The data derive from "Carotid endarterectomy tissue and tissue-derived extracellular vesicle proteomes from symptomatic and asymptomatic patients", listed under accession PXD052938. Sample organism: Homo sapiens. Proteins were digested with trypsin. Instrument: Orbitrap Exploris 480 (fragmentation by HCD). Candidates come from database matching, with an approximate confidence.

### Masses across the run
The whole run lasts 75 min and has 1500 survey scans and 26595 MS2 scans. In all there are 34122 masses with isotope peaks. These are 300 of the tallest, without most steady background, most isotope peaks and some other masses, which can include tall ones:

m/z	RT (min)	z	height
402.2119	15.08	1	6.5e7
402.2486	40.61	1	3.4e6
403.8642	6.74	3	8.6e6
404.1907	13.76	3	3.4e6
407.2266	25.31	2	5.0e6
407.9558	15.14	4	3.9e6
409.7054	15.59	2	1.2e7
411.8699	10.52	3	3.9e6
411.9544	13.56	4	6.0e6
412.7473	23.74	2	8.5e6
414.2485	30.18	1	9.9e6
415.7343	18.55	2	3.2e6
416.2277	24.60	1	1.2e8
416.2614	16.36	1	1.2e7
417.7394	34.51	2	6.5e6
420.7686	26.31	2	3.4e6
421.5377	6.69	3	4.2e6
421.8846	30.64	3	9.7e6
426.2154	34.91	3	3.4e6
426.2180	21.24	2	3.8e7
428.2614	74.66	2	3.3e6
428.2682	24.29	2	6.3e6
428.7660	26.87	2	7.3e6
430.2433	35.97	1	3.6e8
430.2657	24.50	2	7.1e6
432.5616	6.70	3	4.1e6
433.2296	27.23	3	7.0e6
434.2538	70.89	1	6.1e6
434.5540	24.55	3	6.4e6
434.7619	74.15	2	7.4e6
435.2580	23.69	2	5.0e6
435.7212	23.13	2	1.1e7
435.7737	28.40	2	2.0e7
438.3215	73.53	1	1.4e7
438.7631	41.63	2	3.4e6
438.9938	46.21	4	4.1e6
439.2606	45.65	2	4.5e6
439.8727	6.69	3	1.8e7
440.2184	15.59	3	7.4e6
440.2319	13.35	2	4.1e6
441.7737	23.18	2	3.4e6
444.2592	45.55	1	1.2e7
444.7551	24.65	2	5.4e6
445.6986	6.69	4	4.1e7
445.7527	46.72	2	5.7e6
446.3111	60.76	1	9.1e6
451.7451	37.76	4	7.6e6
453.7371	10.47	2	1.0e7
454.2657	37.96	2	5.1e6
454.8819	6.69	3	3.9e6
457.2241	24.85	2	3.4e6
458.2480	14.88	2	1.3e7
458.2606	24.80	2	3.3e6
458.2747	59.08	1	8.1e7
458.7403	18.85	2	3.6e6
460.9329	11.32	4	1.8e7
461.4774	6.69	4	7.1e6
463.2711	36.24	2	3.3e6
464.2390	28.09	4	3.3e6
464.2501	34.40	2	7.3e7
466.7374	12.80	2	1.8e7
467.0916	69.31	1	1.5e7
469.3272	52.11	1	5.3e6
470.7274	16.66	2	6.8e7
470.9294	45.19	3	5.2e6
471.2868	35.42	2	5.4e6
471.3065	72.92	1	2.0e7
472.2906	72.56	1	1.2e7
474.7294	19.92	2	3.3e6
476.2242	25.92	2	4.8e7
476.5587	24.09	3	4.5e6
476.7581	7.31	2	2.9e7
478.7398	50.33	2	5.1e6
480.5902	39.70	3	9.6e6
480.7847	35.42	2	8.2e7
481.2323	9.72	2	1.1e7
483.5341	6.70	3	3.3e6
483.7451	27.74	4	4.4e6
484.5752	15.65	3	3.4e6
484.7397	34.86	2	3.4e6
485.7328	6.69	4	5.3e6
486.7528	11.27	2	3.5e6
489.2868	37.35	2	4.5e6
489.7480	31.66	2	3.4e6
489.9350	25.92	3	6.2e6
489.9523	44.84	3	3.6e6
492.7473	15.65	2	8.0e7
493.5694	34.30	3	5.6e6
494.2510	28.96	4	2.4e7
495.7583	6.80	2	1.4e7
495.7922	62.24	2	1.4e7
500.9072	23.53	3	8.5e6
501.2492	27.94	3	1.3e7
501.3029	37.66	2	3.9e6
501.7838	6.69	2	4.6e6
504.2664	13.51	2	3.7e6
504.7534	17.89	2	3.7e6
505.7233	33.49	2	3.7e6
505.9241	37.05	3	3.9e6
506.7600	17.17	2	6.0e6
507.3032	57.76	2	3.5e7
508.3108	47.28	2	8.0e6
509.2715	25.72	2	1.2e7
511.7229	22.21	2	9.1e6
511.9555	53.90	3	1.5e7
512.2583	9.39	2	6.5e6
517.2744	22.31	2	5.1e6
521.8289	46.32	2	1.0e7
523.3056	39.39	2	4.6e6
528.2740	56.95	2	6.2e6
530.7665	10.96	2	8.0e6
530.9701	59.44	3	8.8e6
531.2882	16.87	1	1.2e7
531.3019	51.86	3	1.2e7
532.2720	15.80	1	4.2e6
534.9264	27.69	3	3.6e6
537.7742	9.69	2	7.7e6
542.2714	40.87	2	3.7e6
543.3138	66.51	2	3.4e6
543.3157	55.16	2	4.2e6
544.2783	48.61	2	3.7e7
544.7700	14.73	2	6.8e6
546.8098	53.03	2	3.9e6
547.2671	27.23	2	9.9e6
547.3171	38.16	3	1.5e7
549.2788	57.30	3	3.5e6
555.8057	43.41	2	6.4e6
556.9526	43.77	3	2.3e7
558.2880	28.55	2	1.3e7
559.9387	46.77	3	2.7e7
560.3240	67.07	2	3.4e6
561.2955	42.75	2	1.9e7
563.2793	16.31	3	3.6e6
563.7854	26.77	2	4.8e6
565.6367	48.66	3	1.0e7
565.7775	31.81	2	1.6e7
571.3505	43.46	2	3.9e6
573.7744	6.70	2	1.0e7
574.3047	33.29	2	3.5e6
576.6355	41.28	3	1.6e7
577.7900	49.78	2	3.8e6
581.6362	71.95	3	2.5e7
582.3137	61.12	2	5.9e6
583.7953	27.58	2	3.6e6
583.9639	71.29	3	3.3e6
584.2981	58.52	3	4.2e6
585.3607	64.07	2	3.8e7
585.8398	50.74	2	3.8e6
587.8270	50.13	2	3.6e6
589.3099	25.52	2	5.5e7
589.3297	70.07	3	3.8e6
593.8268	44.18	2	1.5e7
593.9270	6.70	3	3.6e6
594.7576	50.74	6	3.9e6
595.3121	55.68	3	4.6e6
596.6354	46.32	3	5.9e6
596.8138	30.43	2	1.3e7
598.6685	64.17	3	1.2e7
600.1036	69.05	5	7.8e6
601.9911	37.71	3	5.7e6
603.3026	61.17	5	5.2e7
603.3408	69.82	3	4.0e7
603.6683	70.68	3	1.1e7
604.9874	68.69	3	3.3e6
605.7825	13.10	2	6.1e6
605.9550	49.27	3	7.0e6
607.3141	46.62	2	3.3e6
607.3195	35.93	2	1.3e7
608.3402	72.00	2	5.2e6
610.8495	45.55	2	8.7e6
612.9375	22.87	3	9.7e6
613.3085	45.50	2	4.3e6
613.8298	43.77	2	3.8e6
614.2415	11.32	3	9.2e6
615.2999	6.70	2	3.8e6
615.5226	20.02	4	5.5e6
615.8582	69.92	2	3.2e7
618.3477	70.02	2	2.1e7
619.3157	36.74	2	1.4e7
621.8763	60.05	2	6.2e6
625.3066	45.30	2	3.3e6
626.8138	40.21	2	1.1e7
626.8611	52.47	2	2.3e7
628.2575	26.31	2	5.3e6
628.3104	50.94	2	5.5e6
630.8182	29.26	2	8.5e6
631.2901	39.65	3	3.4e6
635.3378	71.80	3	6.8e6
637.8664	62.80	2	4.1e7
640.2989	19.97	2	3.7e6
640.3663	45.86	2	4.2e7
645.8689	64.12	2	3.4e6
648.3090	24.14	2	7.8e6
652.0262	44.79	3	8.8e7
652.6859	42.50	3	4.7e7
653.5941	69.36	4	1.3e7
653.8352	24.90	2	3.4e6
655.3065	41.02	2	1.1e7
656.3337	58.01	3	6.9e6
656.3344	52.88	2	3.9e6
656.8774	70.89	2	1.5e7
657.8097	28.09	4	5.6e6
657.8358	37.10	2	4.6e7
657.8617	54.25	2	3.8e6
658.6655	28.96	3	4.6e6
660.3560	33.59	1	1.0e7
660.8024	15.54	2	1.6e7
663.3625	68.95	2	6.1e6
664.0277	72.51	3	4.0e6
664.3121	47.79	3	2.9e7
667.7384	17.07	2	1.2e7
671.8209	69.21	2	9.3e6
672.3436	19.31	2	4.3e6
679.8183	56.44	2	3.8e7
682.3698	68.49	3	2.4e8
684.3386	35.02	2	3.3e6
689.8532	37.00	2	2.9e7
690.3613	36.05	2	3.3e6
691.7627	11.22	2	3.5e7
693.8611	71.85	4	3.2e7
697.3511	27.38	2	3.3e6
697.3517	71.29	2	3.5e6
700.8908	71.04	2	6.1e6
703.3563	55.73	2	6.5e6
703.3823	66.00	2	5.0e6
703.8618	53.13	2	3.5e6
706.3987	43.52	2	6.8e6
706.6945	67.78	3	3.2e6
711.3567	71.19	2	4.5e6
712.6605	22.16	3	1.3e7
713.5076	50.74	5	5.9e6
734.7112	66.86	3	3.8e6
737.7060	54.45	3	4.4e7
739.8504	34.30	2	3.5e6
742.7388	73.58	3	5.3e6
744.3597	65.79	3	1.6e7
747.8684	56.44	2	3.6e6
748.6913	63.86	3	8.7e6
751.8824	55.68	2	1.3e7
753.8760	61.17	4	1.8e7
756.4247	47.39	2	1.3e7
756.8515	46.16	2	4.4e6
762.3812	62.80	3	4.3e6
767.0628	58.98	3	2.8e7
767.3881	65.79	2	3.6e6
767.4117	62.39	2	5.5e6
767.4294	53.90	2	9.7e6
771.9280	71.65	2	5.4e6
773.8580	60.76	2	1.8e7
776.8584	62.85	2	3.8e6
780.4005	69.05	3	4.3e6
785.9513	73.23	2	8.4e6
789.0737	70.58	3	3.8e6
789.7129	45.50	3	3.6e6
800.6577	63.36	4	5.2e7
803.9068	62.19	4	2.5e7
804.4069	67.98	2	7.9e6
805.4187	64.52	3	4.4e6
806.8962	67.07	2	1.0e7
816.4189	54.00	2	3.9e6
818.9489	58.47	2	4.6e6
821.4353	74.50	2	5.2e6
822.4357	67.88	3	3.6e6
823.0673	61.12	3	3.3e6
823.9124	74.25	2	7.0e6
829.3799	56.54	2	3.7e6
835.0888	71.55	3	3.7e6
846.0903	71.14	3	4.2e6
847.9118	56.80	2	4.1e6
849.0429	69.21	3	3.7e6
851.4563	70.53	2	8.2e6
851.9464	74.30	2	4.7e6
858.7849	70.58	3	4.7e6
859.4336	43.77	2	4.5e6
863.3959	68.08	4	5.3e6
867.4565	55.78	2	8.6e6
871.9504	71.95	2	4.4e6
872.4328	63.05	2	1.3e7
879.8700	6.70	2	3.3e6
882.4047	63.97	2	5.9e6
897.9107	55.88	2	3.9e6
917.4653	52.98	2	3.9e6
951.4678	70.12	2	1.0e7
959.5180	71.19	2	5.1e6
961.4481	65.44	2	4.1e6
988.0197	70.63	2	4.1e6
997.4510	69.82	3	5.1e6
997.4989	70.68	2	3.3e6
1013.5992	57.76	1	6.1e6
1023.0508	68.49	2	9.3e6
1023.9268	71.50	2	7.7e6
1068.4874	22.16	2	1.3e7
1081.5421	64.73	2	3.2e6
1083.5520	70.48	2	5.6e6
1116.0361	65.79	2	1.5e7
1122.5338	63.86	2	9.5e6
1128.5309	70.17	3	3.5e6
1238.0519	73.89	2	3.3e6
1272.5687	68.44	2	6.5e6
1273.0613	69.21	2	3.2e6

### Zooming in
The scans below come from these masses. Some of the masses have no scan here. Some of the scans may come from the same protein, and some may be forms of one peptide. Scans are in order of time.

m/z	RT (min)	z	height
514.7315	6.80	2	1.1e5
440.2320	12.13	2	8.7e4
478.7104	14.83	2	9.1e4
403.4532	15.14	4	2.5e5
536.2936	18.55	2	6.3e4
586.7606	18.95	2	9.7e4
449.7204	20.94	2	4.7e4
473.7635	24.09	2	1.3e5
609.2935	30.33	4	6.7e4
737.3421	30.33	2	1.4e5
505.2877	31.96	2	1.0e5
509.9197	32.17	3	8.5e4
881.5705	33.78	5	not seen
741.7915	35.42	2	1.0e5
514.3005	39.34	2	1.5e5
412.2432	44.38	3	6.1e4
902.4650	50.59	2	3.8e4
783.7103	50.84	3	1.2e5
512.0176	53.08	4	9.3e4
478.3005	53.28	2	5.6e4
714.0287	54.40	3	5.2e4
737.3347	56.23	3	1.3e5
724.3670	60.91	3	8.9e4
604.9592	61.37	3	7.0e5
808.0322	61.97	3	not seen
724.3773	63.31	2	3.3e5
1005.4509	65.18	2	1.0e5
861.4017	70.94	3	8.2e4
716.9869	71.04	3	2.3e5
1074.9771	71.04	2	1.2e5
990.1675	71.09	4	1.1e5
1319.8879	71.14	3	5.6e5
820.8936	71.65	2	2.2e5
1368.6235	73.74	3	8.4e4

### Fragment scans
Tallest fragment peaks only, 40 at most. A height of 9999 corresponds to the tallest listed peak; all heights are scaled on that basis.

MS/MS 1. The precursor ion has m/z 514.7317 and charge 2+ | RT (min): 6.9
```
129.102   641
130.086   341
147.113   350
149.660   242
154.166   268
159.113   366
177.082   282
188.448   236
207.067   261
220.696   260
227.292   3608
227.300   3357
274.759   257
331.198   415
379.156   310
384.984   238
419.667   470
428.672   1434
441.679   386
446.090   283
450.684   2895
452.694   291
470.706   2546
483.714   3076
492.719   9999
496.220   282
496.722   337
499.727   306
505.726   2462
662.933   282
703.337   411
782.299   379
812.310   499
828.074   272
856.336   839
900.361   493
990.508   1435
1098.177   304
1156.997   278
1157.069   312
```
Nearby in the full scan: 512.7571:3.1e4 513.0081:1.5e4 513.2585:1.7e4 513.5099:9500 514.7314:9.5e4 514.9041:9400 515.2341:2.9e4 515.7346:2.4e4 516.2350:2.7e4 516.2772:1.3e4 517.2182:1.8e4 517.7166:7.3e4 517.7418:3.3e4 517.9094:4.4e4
Sequence: no confident match

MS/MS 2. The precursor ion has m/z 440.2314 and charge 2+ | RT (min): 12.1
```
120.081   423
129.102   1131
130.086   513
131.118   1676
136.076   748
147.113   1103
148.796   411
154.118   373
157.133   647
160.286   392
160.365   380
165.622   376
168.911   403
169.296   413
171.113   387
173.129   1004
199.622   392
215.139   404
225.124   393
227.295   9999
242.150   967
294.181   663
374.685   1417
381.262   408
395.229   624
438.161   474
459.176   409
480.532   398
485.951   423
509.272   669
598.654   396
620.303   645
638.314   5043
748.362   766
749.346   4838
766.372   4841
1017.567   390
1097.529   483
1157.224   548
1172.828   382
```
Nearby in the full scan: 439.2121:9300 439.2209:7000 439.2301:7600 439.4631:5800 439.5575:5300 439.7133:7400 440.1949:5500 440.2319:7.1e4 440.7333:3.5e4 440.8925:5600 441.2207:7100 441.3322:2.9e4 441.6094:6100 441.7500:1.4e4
Sequence: IQENTFK
Match probability: 0.99
Source protein: Macrophage scavenger receptor types I and II (MSR1, P21757)
Peak assignments:
120.081: imm. F
129.102: y1-18
130.086: y1-17
147.113: y1
225.124: b2-17
242.150: b2
294.181: y2
374.685: y6-18^2
395.229: y3
509.272: y4
620.303: y5-18
638.314: y5
748.362: y6-18
749.346: y6-17
766.372: y6

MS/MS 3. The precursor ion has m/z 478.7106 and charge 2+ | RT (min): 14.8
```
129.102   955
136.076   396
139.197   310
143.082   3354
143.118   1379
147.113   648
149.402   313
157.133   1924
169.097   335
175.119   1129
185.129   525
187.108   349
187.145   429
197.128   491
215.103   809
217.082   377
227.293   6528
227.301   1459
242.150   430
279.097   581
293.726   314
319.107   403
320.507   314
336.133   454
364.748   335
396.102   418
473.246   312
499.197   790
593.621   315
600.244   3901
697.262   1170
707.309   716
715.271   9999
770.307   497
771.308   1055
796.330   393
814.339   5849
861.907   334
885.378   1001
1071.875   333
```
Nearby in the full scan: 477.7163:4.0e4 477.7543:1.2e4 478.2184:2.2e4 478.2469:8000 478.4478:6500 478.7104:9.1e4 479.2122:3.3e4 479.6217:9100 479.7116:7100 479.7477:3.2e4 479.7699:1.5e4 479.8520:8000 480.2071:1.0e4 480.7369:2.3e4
Sequence: none found

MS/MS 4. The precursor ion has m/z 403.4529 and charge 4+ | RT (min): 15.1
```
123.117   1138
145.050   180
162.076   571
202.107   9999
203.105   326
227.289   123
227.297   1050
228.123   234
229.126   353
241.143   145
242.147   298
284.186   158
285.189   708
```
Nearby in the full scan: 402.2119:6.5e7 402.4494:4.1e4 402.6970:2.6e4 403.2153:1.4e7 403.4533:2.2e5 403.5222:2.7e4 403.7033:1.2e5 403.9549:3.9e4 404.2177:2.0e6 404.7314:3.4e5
Sequence: none found

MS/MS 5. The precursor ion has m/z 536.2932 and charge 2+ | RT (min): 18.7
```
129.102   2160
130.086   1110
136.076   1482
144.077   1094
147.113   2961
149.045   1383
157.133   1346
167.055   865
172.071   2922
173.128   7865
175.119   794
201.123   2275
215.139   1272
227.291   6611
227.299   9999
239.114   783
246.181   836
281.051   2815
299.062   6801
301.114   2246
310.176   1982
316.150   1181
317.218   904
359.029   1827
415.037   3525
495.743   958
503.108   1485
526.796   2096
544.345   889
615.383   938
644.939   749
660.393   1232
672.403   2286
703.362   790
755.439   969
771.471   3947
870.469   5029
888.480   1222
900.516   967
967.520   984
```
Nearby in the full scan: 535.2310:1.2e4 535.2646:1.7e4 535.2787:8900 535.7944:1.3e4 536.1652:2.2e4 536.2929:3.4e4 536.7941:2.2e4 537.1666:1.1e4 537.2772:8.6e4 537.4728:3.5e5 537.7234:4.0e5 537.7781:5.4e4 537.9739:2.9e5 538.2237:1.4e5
Sequence: NGEVQNLAVK
Match probability: 0.99
Source protein: Cullin-associated NEDD8-dissociated protein 1 (CAND1, Q86VP6) (or a close relative)
Peak assignments:
129.102: y1-18
130.086: y1-17
144.077: a2
147.113: y1
172.071: b2
246.181: y2
301.114: b3
317.218: y3
544.345: y5
672.403: y6
771.471: y7
900.516: y8

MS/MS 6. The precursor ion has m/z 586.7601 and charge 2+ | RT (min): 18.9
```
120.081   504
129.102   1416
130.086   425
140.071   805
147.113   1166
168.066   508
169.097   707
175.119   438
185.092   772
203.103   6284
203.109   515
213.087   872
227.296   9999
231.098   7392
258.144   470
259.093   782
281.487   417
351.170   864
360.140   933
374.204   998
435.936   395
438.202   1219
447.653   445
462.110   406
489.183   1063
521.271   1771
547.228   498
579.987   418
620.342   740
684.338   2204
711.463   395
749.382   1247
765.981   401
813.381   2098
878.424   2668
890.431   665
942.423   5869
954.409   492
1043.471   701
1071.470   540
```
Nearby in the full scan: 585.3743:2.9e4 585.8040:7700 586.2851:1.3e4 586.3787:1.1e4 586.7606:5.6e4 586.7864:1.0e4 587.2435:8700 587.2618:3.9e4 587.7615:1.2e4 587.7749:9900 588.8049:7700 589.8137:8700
Sequence: TEEEVFSGM(ox)K
Match probability: 0.99
Source protein: Versican core protein (VCAN, P13611)
Peak assignments:
120.081: imm. F
129.102: y1-18
130.086: y1-17
147.113: y1
203.103: a2
213.087: b2-18
231.098: b2
259.093: internal-EE
351.170: y3
360.140: b3
374.204: y4-64
438.202: y4
489.183: b4
521.271: y5-64
620.342: y6-64
684.338: y6
749.382: y7-64
813.381: y7
878.424: y8-64
942.423: y8
1071.470: y9

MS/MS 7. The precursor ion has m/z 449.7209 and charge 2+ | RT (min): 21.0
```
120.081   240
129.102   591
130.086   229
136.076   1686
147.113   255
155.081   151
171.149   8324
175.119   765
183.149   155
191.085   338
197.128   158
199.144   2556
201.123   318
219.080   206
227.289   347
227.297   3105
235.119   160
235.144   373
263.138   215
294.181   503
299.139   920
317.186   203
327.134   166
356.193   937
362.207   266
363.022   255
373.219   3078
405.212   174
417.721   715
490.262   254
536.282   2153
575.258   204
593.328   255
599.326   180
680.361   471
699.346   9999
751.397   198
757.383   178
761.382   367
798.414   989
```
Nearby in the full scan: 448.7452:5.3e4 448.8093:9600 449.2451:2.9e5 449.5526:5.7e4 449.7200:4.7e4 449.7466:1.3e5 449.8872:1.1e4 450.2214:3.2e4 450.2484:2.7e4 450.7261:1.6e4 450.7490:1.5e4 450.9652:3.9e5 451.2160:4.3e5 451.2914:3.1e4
Sequence: M(ox)ASGLEFK
Match probability: 0.90
Source protein: Thromboxane-A synthase (TBXAS1, P24557)
Peak assignments:
120.081: imm. F
129.102: y1-18
130.086: y1-17
147.113: y1
155.081: b2-64
191.085: a2
219.080: b2
294.181: y2
405.212: y3-18
417.721: prec-64^2
593.328: y5
680.361: y6
751.397: y7

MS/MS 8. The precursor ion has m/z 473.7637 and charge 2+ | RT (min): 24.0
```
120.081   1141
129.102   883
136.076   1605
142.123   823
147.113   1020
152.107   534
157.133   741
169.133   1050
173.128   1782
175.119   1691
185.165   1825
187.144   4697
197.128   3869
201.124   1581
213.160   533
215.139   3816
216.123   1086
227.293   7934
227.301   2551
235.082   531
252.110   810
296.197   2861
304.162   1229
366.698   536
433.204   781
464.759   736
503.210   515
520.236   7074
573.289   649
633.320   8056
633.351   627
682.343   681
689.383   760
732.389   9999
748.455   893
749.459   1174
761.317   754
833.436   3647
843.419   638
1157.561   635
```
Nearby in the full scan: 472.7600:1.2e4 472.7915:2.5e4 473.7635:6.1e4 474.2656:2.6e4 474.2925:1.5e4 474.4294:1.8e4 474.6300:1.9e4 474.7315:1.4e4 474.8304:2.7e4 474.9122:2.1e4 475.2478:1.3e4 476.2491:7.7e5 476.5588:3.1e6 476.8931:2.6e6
Sequence: LTVLSEER
Match probability: 0.99
Source protein: Spectrin alpha chain, non-erythrocytic 1 (SPTAN1, Q13813)
Peak assignments:
173.128: internal-TV-28
175.119: y1
185.165: internal-VL-28
187.144: a2
197.128: b2-18
201.124: internal-TV
213.160: internal-VL
215.139: b2
252.110: y4-17^2
296.197: b3-18
304.162: y2
366.698: y6^2
433.204: y3
464.759: prec-18^2
503.210: y4-17
520.236: y4
633.320: y5
732.389: y6
833.436: y7

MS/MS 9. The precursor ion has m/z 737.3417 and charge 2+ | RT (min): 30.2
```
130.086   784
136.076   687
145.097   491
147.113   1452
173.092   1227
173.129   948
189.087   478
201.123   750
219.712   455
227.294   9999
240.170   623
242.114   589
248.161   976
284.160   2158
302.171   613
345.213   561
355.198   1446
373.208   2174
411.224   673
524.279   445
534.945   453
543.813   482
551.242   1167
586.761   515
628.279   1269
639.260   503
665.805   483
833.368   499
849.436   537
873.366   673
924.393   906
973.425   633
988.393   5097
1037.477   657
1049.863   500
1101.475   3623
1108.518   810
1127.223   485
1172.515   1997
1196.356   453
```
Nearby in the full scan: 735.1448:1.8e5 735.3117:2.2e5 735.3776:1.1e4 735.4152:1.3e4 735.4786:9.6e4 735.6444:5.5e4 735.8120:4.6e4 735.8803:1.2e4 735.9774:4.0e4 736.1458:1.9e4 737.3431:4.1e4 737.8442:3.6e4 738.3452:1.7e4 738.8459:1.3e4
Sequence: ISTAIDDM(ox)EAYTK
Match probability: 0.99
Source protein: Deoxynucleoside triphosphate triphosphohydrolase SAMHD1 (SAMHD1, Q9Y3Z3)
Peak assignments:
130.086: y1-17
136.076: imm. Y
145.097: internal-TA-28
147.113: y1
173.092: internal-TA
173.129: a2
189.087: internal-ST
201.123: b2
248.161: y2
284.160: b3-18
302.171: b3
345.213: a4
355.198: b4-18
373.208: b4
411.224: y3
551.242: y9^2
586.761: y10^2
628.279: y11-18^2
873.366: y7
924.393: y8-64
988.393: y8
1037.477: y9-64
1101.475: y9
1108.518: y10-64
1172.515: y10

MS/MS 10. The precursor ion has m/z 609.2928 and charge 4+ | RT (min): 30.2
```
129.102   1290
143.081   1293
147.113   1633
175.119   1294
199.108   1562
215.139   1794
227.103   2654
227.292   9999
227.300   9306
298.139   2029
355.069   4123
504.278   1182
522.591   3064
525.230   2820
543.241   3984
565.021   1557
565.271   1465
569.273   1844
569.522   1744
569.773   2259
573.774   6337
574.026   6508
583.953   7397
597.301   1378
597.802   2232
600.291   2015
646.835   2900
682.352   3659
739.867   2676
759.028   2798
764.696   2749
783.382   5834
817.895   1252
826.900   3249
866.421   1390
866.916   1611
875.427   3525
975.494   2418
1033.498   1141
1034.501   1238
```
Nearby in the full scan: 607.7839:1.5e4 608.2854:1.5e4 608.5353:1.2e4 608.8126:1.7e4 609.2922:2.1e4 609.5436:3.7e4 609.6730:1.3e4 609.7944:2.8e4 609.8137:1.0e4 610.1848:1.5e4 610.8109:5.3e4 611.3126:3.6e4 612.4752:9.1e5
Sequence: AAPEASGTPSSDAVSRLEEEM(ox)RK
Match probability: 0.90
Source protein: Coronin-1A (CORO1A, P31146)
Peak assignments:
129.102: y1-18
143.081: b2
147.113: y1
298.139: internal-APE
522.591: y13^3
543.241: internal-PEASGT
573.774: y21^4
574.026: y21^4 M+1
583.953: y15^3
597.301: y9^2
646.835: y10^2
682.352: y11^2
739.867: y12^2
764.696: y21^3
783.382: y13^2
817.895: y14-18^2
826.900: y14^2
866.421: y15-18^2
866.916: y15-17^2
875.427: y15^2
1033.498: y19^2

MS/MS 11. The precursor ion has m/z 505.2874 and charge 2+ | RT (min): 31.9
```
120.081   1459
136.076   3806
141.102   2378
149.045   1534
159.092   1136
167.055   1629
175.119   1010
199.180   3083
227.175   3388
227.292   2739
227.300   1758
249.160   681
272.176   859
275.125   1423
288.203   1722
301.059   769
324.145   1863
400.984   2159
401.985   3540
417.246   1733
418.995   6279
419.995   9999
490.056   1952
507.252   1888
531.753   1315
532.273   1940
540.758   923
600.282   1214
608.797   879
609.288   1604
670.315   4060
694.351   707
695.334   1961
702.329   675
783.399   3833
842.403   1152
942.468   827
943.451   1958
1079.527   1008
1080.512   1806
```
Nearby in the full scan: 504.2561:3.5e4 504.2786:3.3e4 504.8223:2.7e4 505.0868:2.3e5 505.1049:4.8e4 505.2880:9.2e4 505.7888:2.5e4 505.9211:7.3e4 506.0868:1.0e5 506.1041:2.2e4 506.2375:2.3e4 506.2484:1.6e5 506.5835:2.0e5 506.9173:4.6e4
Sequence: LILEHQEK
Match probability: 0.85
Runners-up: something unlisted 0.15
Source protein: Sodium channel and clathrin linker 1 (SCLT1, Q96NL6)
Peak assignments:
199.180: a2
227.175: b2
670.315: y5
783.399: y6

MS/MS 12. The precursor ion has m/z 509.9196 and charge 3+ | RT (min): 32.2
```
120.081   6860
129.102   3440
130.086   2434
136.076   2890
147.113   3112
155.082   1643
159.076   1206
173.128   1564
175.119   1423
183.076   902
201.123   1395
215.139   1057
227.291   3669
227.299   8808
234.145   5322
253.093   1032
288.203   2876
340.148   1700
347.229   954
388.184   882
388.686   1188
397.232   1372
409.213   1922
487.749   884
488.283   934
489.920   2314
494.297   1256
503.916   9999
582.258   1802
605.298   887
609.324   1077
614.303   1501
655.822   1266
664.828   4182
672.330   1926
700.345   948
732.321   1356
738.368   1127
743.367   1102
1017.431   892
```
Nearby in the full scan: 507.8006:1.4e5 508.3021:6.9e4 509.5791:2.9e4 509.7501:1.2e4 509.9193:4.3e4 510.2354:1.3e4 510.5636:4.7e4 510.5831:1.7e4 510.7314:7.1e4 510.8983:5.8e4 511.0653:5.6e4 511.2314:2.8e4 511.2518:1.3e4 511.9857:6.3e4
Sequence: QATGRFEEDFISK
Match probability: 0.99
Source protein: Sorting nexin-18 (SNX18, Q96RF0)
Peak assignments:
120.081: imm. F
129.102: y1-18
130.086: y1-17
147.113: y1
159.076: internal-TG
173.128: internal-IS-28
183.076: b2-17
201.123: internal-IS
234.145: y2
347.229: y3
494.297: y4
503.916: prec-18^3
582.258: b10-18^2
605.298: y10-18^2
609.324: y5
614.303: y10^2
655.822: y11-18^2
664.828: y11^2
700.345: y12^2
738.368: y6
1017.431: b9-17

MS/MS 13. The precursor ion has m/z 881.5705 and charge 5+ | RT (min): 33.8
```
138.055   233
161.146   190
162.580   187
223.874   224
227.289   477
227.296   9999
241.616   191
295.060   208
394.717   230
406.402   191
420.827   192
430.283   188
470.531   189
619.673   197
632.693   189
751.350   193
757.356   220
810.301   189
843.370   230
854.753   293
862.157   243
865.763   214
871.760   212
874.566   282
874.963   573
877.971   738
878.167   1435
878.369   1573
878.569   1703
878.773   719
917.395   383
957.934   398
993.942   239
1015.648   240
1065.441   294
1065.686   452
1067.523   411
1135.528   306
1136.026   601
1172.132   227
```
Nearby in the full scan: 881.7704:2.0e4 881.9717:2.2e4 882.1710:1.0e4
Sequence: not identified

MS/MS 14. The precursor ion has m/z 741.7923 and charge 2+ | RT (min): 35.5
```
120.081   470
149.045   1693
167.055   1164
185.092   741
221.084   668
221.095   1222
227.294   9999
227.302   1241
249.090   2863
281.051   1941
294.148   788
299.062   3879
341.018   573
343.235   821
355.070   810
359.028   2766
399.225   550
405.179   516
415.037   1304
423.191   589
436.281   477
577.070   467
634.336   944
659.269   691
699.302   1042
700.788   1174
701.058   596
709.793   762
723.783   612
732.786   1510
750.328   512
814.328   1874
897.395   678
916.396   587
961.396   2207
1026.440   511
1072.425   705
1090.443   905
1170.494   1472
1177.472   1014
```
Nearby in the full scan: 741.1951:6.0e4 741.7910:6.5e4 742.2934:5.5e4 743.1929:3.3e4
Sequence: M(ox)TGSEFDFEEM(ox)K
Match probability: 0.99
Source protein: Rab GDP dissociation inhibitor beta (GDI2, P50395)
Peak assignments:
120.081: imm. F
185.092: b2-64
221.095: a2
249.090: b2
294.148: y2
405.179: y3-18
423.191: y3
659.269: y11-18^2
699.302: y5
709.793: prec-64^2
732.786: prec-18^2
750.328: y6-64
814.328: y6
897.395: y7-64
961.396: y7
1026.440: y8-64
1072.425: y8-18
1090.443: y8
1170.494: y10-64
1177.472: y9

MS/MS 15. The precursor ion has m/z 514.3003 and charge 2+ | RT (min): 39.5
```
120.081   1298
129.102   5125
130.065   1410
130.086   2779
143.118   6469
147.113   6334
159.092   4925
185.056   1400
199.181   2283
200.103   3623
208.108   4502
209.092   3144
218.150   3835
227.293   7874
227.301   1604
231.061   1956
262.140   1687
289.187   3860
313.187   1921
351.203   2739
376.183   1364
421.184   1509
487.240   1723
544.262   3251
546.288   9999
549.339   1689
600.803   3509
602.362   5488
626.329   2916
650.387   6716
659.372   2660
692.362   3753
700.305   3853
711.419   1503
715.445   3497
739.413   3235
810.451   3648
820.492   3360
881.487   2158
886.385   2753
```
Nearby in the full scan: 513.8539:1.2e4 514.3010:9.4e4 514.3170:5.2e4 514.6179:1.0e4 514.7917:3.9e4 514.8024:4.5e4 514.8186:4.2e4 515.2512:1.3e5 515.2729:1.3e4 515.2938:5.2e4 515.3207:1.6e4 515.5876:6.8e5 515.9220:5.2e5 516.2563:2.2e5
Sequence: no confident match

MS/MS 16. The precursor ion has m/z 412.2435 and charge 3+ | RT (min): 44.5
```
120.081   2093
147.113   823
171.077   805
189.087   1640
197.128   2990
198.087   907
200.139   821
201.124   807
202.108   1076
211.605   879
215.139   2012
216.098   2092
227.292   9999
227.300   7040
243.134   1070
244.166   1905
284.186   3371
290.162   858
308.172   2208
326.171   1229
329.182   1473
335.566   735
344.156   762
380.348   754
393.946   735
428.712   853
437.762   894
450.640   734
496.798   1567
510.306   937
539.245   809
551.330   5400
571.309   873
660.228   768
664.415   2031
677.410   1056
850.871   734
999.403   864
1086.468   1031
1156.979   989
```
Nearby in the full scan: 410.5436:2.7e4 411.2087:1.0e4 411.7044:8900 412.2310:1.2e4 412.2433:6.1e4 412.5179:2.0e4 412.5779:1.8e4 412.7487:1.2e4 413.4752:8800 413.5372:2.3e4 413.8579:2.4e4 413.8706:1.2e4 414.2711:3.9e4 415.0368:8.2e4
Sequence: ELTNLLGLHPK
Match probability: 0.99
Source protein: Utrophin (UTRN, P46939)
Peak assignments:
147.113: y1
215.139: a2
243.134: b2
244.166: y2
308.172: internal-GLH
326.171: b3-18
329.182: internal-LTN
437.762: y8-17^2
496.798: y9^2
551.330: y5
571.309: b5
664.415: y6

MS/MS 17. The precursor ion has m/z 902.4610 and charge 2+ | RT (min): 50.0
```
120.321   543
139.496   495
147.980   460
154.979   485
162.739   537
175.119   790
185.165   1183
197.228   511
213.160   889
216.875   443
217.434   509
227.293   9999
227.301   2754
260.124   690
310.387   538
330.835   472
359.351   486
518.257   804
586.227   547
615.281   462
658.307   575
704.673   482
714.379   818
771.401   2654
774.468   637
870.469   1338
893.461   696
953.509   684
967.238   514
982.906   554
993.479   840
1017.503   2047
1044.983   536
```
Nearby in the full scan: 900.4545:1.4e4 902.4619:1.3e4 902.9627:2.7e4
Sequence: IVDTGTSLM(ox)VGPVDEVR
Match probability: 0.90
Source protein: Cathepsin D (CTSD, P07339)
Peak assignments:
175.119: y1
185.165: a2
213.160: b2
260.124: internal-TGT
518.257: y4
714.379: y6
771.401: y7
870.469: y8
893.461: prec-18^2
953.509: y9-64
1017.503: y9

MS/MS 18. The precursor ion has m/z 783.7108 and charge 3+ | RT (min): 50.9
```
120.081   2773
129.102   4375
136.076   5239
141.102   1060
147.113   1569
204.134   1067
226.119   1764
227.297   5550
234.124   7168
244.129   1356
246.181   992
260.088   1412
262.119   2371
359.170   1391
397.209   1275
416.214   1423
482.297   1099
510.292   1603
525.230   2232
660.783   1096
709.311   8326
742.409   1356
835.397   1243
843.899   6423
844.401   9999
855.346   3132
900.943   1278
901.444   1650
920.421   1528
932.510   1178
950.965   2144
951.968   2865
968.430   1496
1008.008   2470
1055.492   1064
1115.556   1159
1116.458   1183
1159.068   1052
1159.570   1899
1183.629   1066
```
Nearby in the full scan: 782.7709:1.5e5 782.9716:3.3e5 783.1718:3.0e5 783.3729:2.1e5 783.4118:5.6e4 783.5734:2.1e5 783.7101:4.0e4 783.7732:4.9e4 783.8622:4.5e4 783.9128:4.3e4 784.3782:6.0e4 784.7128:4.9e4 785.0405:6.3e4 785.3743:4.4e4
Sequence: APLDIPIPDPPPKDDEM(ox)ETDK
Match probability: 0.90
Source protein: Proteasome activator complex subunit 2 (PSME2, Q9UL46)
Peak assignments:
129.102: y1-18
141.102: a2
147.113: y1
244.129: y2-18
397.209: b4
482.297: a5
510.292: b5
660.783: y11^2
709.311: y12^2
920.421: y16^2
932.510: b9

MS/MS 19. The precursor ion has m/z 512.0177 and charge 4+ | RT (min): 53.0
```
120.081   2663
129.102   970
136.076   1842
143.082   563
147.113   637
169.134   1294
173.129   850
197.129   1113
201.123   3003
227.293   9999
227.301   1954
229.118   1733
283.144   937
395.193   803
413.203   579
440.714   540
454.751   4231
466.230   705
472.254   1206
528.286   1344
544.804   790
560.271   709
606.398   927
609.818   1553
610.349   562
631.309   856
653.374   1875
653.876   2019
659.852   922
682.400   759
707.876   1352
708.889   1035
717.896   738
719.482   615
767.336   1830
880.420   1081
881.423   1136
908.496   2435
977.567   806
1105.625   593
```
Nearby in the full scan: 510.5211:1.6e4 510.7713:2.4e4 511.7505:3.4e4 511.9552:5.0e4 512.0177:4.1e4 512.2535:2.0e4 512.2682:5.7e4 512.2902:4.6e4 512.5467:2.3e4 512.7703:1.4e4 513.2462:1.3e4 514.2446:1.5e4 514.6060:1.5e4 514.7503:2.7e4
Sequence: ESPVFAPVYFPEELHRK
Match probability: 0.99
Source protein: Heme oxygenase 1 (HMOX1, P09601)
Peak assignments:
120.081: imm. F
129.102: y1-18
136.076: imm. Y
147.113: y1
395.193: b4-18
413.203: b4
454.751: y7^2
472.254: y11^3
528.286: y8^2
560.271: b5
609.818: y9^2
631.309: b6
682.400: y5
707.876: y11^2
908.496: y7
Another precursor seems to contribute: VESLQEEIAFLKK/3 at m/z 511.96, with b2 229.118, y5 606.398, y6 719.482, y8 977.567, y9 1105.625

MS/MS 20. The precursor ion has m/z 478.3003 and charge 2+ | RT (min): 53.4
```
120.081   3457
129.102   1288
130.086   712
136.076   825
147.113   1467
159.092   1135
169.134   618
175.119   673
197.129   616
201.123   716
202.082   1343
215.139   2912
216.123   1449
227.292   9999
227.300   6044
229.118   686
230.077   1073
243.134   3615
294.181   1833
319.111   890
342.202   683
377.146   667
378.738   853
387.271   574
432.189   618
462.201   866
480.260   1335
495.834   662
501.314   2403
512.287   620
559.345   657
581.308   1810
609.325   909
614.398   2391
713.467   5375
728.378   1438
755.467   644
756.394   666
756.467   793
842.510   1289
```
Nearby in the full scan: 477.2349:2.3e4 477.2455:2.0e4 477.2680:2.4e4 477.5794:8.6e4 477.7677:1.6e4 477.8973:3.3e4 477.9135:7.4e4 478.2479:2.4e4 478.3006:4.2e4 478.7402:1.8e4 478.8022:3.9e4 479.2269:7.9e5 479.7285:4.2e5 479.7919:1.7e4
Sequence: LEVLNVLR
Match probability: 0.99
Source protein: Leucine-rich repeat-containing protein 25 (LRRC25, Q8N386)
Peak assignments:
175.119: y1
215.139: a2
243.134: b2
342.202: b3
387.271: y3
501.314: y4
614.398: y5
713.467: y6
842.510: y7
Another precursor seems to contribute: NDFTWFK/2 at m/z 479.23, with y1 147.113, b2 230.077, y2 294.181, b3 377.146, y3 480.260, y4 581.308, y5 728.378

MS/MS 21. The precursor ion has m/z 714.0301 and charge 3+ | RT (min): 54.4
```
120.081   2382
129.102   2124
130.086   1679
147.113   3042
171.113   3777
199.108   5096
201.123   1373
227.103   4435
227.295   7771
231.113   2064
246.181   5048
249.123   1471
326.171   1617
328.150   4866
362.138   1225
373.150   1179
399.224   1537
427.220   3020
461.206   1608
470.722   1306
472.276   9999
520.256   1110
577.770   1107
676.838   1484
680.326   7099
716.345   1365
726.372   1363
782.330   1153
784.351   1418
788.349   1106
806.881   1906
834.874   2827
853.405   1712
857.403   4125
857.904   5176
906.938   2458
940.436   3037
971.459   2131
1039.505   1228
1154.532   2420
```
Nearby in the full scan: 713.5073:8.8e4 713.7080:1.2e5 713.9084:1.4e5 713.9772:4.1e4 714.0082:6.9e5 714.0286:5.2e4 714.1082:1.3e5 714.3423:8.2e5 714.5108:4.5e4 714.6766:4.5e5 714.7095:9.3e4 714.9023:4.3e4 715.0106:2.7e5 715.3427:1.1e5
Sequence: no reliable match

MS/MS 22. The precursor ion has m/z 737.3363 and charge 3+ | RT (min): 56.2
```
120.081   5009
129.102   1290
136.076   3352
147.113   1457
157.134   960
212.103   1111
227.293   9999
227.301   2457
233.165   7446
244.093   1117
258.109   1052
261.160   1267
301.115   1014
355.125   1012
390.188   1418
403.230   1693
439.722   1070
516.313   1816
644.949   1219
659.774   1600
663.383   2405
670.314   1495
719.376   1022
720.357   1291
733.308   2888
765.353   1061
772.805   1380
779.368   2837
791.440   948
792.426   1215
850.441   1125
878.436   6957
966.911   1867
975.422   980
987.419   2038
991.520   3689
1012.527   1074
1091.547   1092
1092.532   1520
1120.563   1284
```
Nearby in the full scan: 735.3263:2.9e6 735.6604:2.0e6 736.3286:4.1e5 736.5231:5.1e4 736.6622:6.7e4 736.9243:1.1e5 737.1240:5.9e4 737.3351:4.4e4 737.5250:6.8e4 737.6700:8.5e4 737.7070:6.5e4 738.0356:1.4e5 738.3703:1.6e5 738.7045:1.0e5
Sequence: FIQENIFGIC(cam)PHM(ox)TEDN(deam)K
Match probability: 0.30
Runners-up: something unlisted 0.70
Source protein: Protein disulfide-isomerase A3 (PDIA3, P30101), if the peptide is right
Peak assignments:
120.081: imm. F
129.102: y1-18
147.113: y1
233.165: a2
261.160: b2
659.774: y11^2
733.308: y12^2
966.911: y16-17^2
975.422: y16^2

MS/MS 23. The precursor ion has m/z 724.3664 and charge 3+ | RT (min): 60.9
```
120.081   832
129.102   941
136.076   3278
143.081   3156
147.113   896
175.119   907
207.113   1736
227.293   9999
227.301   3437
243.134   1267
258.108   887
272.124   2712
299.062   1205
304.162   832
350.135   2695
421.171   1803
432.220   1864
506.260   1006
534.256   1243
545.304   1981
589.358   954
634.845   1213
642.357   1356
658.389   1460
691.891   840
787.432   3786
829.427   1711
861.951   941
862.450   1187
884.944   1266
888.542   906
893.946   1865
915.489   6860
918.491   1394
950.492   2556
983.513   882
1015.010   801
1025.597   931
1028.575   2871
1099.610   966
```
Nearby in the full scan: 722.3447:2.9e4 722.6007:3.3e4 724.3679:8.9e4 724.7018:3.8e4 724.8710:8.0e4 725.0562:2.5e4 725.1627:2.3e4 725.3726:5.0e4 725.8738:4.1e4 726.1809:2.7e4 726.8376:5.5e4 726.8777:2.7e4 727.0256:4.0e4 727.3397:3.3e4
Sequence: AAELEM(ox)ELNEHSLVIDTLK
Match probability: 0.99
Source protein: Prefoldin subunit 2 (PFDN2, Q9UHV9)
Peak assignments:
129.102: y1-18
143.081: b2
147.113: y1
272.124: b3
589.358: y5
634.845: y11^2
829.427: y14^2
861.951: y15-64^2
862.450: y15-64^2 M+1
884.944: y15-18^2
888.542: y8
893.946: y15^2
918.491: y16-64^2
950.492: y16^2
1015.010: y17^2
1025.597: y9
Another precursor seems to contribute: YADALQEIIQER/2 at m/z 724.87, with y1 175.119, y2 304.162, b3 350.135, b4 421.171, y3 432.220, b5 534.256, y4 545.304, y5 658.389, y6 787.432, y7 915.489, y8 1028.575, y9 1099.610

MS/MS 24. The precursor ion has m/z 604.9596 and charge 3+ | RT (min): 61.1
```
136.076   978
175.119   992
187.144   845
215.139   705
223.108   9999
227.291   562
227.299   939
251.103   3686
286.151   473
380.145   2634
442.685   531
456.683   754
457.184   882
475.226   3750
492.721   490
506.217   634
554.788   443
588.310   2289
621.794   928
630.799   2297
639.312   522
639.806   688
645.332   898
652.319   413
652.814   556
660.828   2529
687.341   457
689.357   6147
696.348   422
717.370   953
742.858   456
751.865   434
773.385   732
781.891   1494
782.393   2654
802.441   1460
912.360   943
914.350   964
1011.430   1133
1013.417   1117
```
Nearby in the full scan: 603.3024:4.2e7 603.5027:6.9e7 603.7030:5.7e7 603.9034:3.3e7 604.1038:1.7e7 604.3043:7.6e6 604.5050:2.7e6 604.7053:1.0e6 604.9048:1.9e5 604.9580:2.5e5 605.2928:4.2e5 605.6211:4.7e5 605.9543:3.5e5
Sequence: GKEFSQSSC(cam)LQTRER
Match probability: 0.60
Runners-up: something unlisted 0.40
Source protein: Zinc finger protein 230 (ZNF230, Q9UIE0), if the peptide is right
Peak assignments:
175.119: y1
223.108: b4-17^2
286.151: y2-18
506.217: b9^2
689.357: y5
802.441: y6
1011.430: b9

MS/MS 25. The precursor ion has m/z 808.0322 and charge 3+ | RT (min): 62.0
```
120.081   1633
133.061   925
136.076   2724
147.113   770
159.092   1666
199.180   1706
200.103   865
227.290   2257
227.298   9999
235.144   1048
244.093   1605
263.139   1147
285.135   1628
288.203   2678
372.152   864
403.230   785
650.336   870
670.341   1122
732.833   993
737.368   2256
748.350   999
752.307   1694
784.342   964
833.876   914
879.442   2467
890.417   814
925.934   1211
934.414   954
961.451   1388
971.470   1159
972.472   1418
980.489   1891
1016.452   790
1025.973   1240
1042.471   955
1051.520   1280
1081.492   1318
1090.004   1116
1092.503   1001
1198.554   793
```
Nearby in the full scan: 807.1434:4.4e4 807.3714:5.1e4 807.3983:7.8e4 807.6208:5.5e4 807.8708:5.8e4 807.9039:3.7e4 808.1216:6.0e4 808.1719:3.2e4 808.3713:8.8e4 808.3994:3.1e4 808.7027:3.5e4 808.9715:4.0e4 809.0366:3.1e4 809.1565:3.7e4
Sequence: unknown

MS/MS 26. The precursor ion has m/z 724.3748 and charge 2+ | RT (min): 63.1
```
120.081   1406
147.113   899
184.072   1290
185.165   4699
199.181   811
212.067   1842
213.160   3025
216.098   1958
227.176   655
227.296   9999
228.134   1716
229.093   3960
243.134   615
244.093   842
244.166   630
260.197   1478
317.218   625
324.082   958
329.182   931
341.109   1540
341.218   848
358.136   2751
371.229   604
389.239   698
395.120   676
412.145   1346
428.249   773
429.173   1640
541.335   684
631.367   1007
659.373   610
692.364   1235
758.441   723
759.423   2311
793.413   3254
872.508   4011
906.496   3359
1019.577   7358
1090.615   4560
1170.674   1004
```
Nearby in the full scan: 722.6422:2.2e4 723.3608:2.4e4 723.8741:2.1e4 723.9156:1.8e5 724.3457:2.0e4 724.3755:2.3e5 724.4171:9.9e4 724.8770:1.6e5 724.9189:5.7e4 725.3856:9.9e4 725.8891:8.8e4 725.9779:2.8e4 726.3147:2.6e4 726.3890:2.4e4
Sequence: NNEAFLQELELK
Match probability: 0.99
Source protein: CCN family member 3 (CCN3, P48745)
Peak assignments:
120.081: imm. F
147.113: y1
212.067: b2-17
216.098: internal-NE-28
229.093: b2
243.134: internal-EL
244.093: internal-NE
260.197: y2
341.109: b3-17
358.136: b3
371.229: y3-18
389.239: y3
412.145: b4-17
428.249: y7-17^2
429.173: b4
631.367: y5
759.423: y6
872.508: y7
1019.577: y8
1090.615: y9

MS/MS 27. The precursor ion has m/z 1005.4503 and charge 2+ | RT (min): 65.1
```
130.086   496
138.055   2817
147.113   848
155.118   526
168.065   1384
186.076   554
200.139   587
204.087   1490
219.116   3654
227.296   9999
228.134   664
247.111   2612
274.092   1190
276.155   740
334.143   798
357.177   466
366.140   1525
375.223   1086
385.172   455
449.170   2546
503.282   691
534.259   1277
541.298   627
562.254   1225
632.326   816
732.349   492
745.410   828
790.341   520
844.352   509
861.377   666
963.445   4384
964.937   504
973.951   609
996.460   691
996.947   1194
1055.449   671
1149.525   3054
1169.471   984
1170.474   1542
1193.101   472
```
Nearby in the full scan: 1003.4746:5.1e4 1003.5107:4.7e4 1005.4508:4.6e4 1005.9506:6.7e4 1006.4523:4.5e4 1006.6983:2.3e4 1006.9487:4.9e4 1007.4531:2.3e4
Sequence: not identified

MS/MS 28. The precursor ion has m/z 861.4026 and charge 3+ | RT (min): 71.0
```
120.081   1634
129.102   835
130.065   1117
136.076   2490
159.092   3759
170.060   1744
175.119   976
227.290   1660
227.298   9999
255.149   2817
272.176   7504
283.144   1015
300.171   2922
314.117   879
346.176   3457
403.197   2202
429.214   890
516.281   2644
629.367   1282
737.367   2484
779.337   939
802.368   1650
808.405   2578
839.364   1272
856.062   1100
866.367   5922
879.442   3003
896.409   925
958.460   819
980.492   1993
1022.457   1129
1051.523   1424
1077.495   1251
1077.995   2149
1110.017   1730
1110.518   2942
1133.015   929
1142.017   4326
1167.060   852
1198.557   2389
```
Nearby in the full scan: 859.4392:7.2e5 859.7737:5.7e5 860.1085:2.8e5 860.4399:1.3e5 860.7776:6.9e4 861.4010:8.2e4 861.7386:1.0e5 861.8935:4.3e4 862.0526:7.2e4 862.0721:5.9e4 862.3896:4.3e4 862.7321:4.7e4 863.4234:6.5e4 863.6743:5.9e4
Sequence: WLESYLLHLEEM(ox)GVSEEM(ox)QAR
Match probability: 0.90
Source protein: Prostacyclin synthase (PTGIS, Q16647)
Peak assignments:
136.076: imm. Y
159.092: imm. W
175.119: y1
272.176: a2
300.171: b2
429.214: b3
779.337: y6
802.368: y7-64
839.364: y14^2
866.367: y7
958.460: y9-64
1022.457: y9
1077.495: y18^2
1077.995: y18^2 M+1
1110.017: y19-64^2
1110.518: y19-64^2 M+1
1133.015: y19-18^2
1142.017: y19^2
1198.557: y20^2

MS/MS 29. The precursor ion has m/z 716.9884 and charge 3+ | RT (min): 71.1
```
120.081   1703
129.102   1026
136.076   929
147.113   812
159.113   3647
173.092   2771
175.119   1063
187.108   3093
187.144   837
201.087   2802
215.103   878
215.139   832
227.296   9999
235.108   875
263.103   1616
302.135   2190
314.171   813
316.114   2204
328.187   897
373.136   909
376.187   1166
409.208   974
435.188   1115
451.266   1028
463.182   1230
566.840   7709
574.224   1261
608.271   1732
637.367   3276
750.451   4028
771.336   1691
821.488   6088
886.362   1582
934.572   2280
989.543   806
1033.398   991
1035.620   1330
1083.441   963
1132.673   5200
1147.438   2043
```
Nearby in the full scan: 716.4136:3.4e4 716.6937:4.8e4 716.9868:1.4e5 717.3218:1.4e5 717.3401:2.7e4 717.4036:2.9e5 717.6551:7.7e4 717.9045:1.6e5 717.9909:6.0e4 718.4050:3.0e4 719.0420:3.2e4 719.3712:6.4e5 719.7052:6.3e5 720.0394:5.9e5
Sequence: AEDFIVDVINM(ox)DYGM(ox)QEK
Match probability: 0.99
Source protein: Deoxynucleoside triphosphate triphosphohydrolase SAMHD1 (SAMHD1, Q9Y3Z3)
Peak assignments:
120.081: imm. F
129.102: y1-18
136.076: imm. Y
147.113: y1
173.092: a2
201.087: b2
314.171: internal-VDV
316.114: b3
328.187: internal-IVD
376.187: internal-DFI
435.188: a4
463.182: b4
574.224: y9^2
608.271: y5
771.336: y6
886.362: y7
1033.398: y8
1083.441: y9-64
1147.438: y9

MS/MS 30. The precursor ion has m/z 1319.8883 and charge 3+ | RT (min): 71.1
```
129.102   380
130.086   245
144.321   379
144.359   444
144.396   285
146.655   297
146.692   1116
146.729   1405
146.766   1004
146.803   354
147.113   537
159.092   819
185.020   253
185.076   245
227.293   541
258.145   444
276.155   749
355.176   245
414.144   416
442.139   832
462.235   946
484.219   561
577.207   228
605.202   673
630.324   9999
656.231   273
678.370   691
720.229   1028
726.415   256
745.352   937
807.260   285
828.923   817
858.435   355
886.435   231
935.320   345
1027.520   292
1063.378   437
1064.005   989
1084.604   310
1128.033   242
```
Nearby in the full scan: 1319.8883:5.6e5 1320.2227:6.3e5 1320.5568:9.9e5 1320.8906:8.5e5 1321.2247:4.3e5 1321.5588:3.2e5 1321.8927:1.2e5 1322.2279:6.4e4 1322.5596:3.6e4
Sequence: (ac)-M(ox)DHYDSQQTNDYM(ox)QPEEDWDRDLLLDPAWEK
Match probability: 0.99
Source protein: Alpha-actinin-1 (ACTN1, P12814)
Peak assignments:
129.102: y1-18
130.086: y1-17
147.113: y1
159.092: imm. W
258.145: y2-18
276.155: y2
355.176: internal-PAW
414.144: a3
442.139: b3
462.235: y3
484.219: internal-PAWE
577.207: a4
605.202: b4
630.324: y5
656.231: b5-64
678.370: y11^2
720.229: b5
745.352: y6
807.260: b6
828.923: y13^2
858.435: y7
886.435: y14^2
935.320: b7
1063.378: b8
1064.005: y17^2
1084.604: y9
1128.033: y18^2

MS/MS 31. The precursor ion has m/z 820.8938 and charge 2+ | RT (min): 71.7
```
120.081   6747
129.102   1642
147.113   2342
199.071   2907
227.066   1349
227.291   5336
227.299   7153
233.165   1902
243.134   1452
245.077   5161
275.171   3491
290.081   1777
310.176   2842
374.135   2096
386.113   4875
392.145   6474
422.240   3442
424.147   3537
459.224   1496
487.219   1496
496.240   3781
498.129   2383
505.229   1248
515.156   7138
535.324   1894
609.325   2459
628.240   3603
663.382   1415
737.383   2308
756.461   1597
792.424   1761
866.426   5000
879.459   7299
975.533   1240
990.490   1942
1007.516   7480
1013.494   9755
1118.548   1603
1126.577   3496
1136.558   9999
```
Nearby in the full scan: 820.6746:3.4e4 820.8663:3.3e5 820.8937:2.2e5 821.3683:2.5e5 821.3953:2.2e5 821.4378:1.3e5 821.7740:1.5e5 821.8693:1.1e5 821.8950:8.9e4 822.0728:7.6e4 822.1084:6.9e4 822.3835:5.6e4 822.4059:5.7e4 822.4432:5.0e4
Sequence: EDFLEQSEQLFGAK
Match probability: 0.99
Source protein: Alpha-2-antiplasmin (SERPINF2, P08697)
Peak assignments:
120.081: imm. F
129.102: y1-18
147.113: y1
227.066: b2-18
243.134: internal-LE
245.077: b2
275.171: y3
374.135: b3-18
392.145: b3
422.240: y4
487.219: b4-18
505.229: b4
535.324: y5
663.382: y6
792.424: y7
879.459: y8
990.490: y9-17
1007.516: y9
1118.548: y10-18
1136.558: y10

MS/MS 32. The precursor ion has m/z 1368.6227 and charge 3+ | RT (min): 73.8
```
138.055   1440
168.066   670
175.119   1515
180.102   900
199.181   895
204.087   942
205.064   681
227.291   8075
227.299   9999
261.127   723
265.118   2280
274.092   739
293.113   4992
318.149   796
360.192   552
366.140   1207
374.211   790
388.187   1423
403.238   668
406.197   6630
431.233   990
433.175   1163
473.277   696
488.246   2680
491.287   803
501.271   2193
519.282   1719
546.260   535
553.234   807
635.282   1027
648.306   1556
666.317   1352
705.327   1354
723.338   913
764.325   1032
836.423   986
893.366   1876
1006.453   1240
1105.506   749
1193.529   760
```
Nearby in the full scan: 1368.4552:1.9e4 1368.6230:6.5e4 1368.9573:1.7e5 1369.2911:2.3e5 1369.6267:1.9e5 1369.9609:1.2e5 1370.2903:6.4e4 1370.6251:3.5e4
Sequence: EYLIM(ox)GLDGATYDLEGHPQYLLDSNSWIEEM(ox)PSER
Match probability: 0.90
Source protein: Complement C4-B (C4B, P0C0L5) (or a close relative)
Peak assignments:
175.119: y1
205.064: internal-M(ox)G
261.127: internal-IM(ox)
265.118: a2
293.113: b2
318.149: y5^2
374.211: internal-LIM(ox)
388.187: b3-18
406.197: b3
431.233: internal-LIM(ox)G
433.175: internal-M(ox)GLD
488.246: y4
491.287: a4
501.271: b4-18
519.282: b4
635.282: y5
648.306: b5-18
666.317: b5
705.327: b6-18
723.338: b6
764.325: y6
836.423: b7
893.366: y7
1006.453: y8
1105.506: y18^2

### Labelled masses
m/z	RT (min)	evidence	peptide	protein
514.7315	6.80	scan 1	no label	-
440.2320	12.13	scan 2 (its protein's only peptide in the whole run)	IQENTFK	MSR1 (rests on one peptide)
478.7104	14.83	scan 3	no label	-
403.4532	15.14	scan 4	no label	-
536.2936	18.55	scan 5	NGEVQNLAVK	CAND1 (or a close relative)
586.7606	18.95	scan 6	TEEEVFSGM(ox)K	VCAN
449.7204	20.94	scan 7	M(ox)ASGLEFK	TBXAS1
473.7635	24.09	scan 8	LTVLSEER	SPTAN1
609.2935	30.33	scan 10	AAPEASGTPSSDAVSRLEEEM(ox)RK	CORO1A
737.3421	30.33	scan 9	ISTAIDDM(ox)EAYTK	SAMHD1
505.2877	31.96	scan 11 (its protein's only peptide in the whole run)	LILEHQEK	SCLT1 (rests on one peptide)
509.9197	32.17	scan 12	QATGRFEEDFISK	SNX18
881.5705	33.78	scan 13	no label	-
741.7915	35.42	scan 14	M(ox)TGSEFDFEEM(ox)K	GDI2
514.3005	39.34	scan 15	no label	-
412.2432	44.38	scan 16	ELTNLLGLHPK	UTRN
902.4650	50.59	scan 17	IVDTGTSLM(ox)VGPVDEVR	CTSD
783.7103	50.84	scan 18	APLDIPIPDPPPKDDEM(ox)ETDK	PSME2
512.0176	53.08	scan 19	ESPVFAPVYFPEELHRK	HMOX1
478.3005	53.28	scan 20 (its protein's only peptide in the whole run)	LEVLNVLR	LRRC25 (rests on one peptide)
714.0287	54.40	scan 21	no label	-
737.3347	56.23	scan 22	FIQENIFGIC(cam)PHM(ox)TEDN(deam)K (only a guess)	PDIA3, if the peptide is right
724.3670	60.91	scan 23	AAELEM(ox)ELNEHSLVIDTLK	PFDN2
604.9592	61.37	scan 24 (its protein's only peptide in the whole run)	GKEFSQSSC(cam)LQTRER (uncertain)	ZNF230, if the peptide is right (rests on one peptide)
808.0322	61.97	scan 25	no label	-
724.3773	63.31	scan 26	NNEAFLQELELK	CCN3
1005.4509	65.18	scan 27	no label	-
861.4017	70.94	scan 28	WLESYLLHLEEM(ox)GVSEEM(ox)QAR	PTGIS
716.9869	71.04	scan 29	AEDFIVDVINM(ox)DYGM(ox)QEK	SAMHD1
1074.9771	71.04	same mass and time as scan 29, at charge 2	AEDFIVDVINM(ox)DYGM(ox)QEK	SAMHD1
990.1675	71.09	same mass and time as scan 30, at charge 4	(ac)-M(ox)DHYDSQQTNDYM(ox)QPEEDWDRDLLLDPAWEK	ACTN1
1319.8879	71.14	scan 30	(ac)-M(ox)DHYDSQQTNDYM(ox)QPEEDWDRDLLLDPAWEK	ACTN1
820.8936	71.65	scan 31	EDFLEQSEQLFGAK	SERPINF2
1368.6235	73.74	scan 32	EYLIM(ox)GLDGATYDLEGHPQYLLDSNSWIEEM(ox)PSER	C4B (or a close relative)

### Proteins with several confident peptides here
- Scans 9 and 29: 2 peptides of Deoxynucleoside triphosphate triphosphohydrolase SAMHD1 (SAMHD1, Q9Y3Z3). These scans cover residues 409-421 and 495-512 of its 626 residues.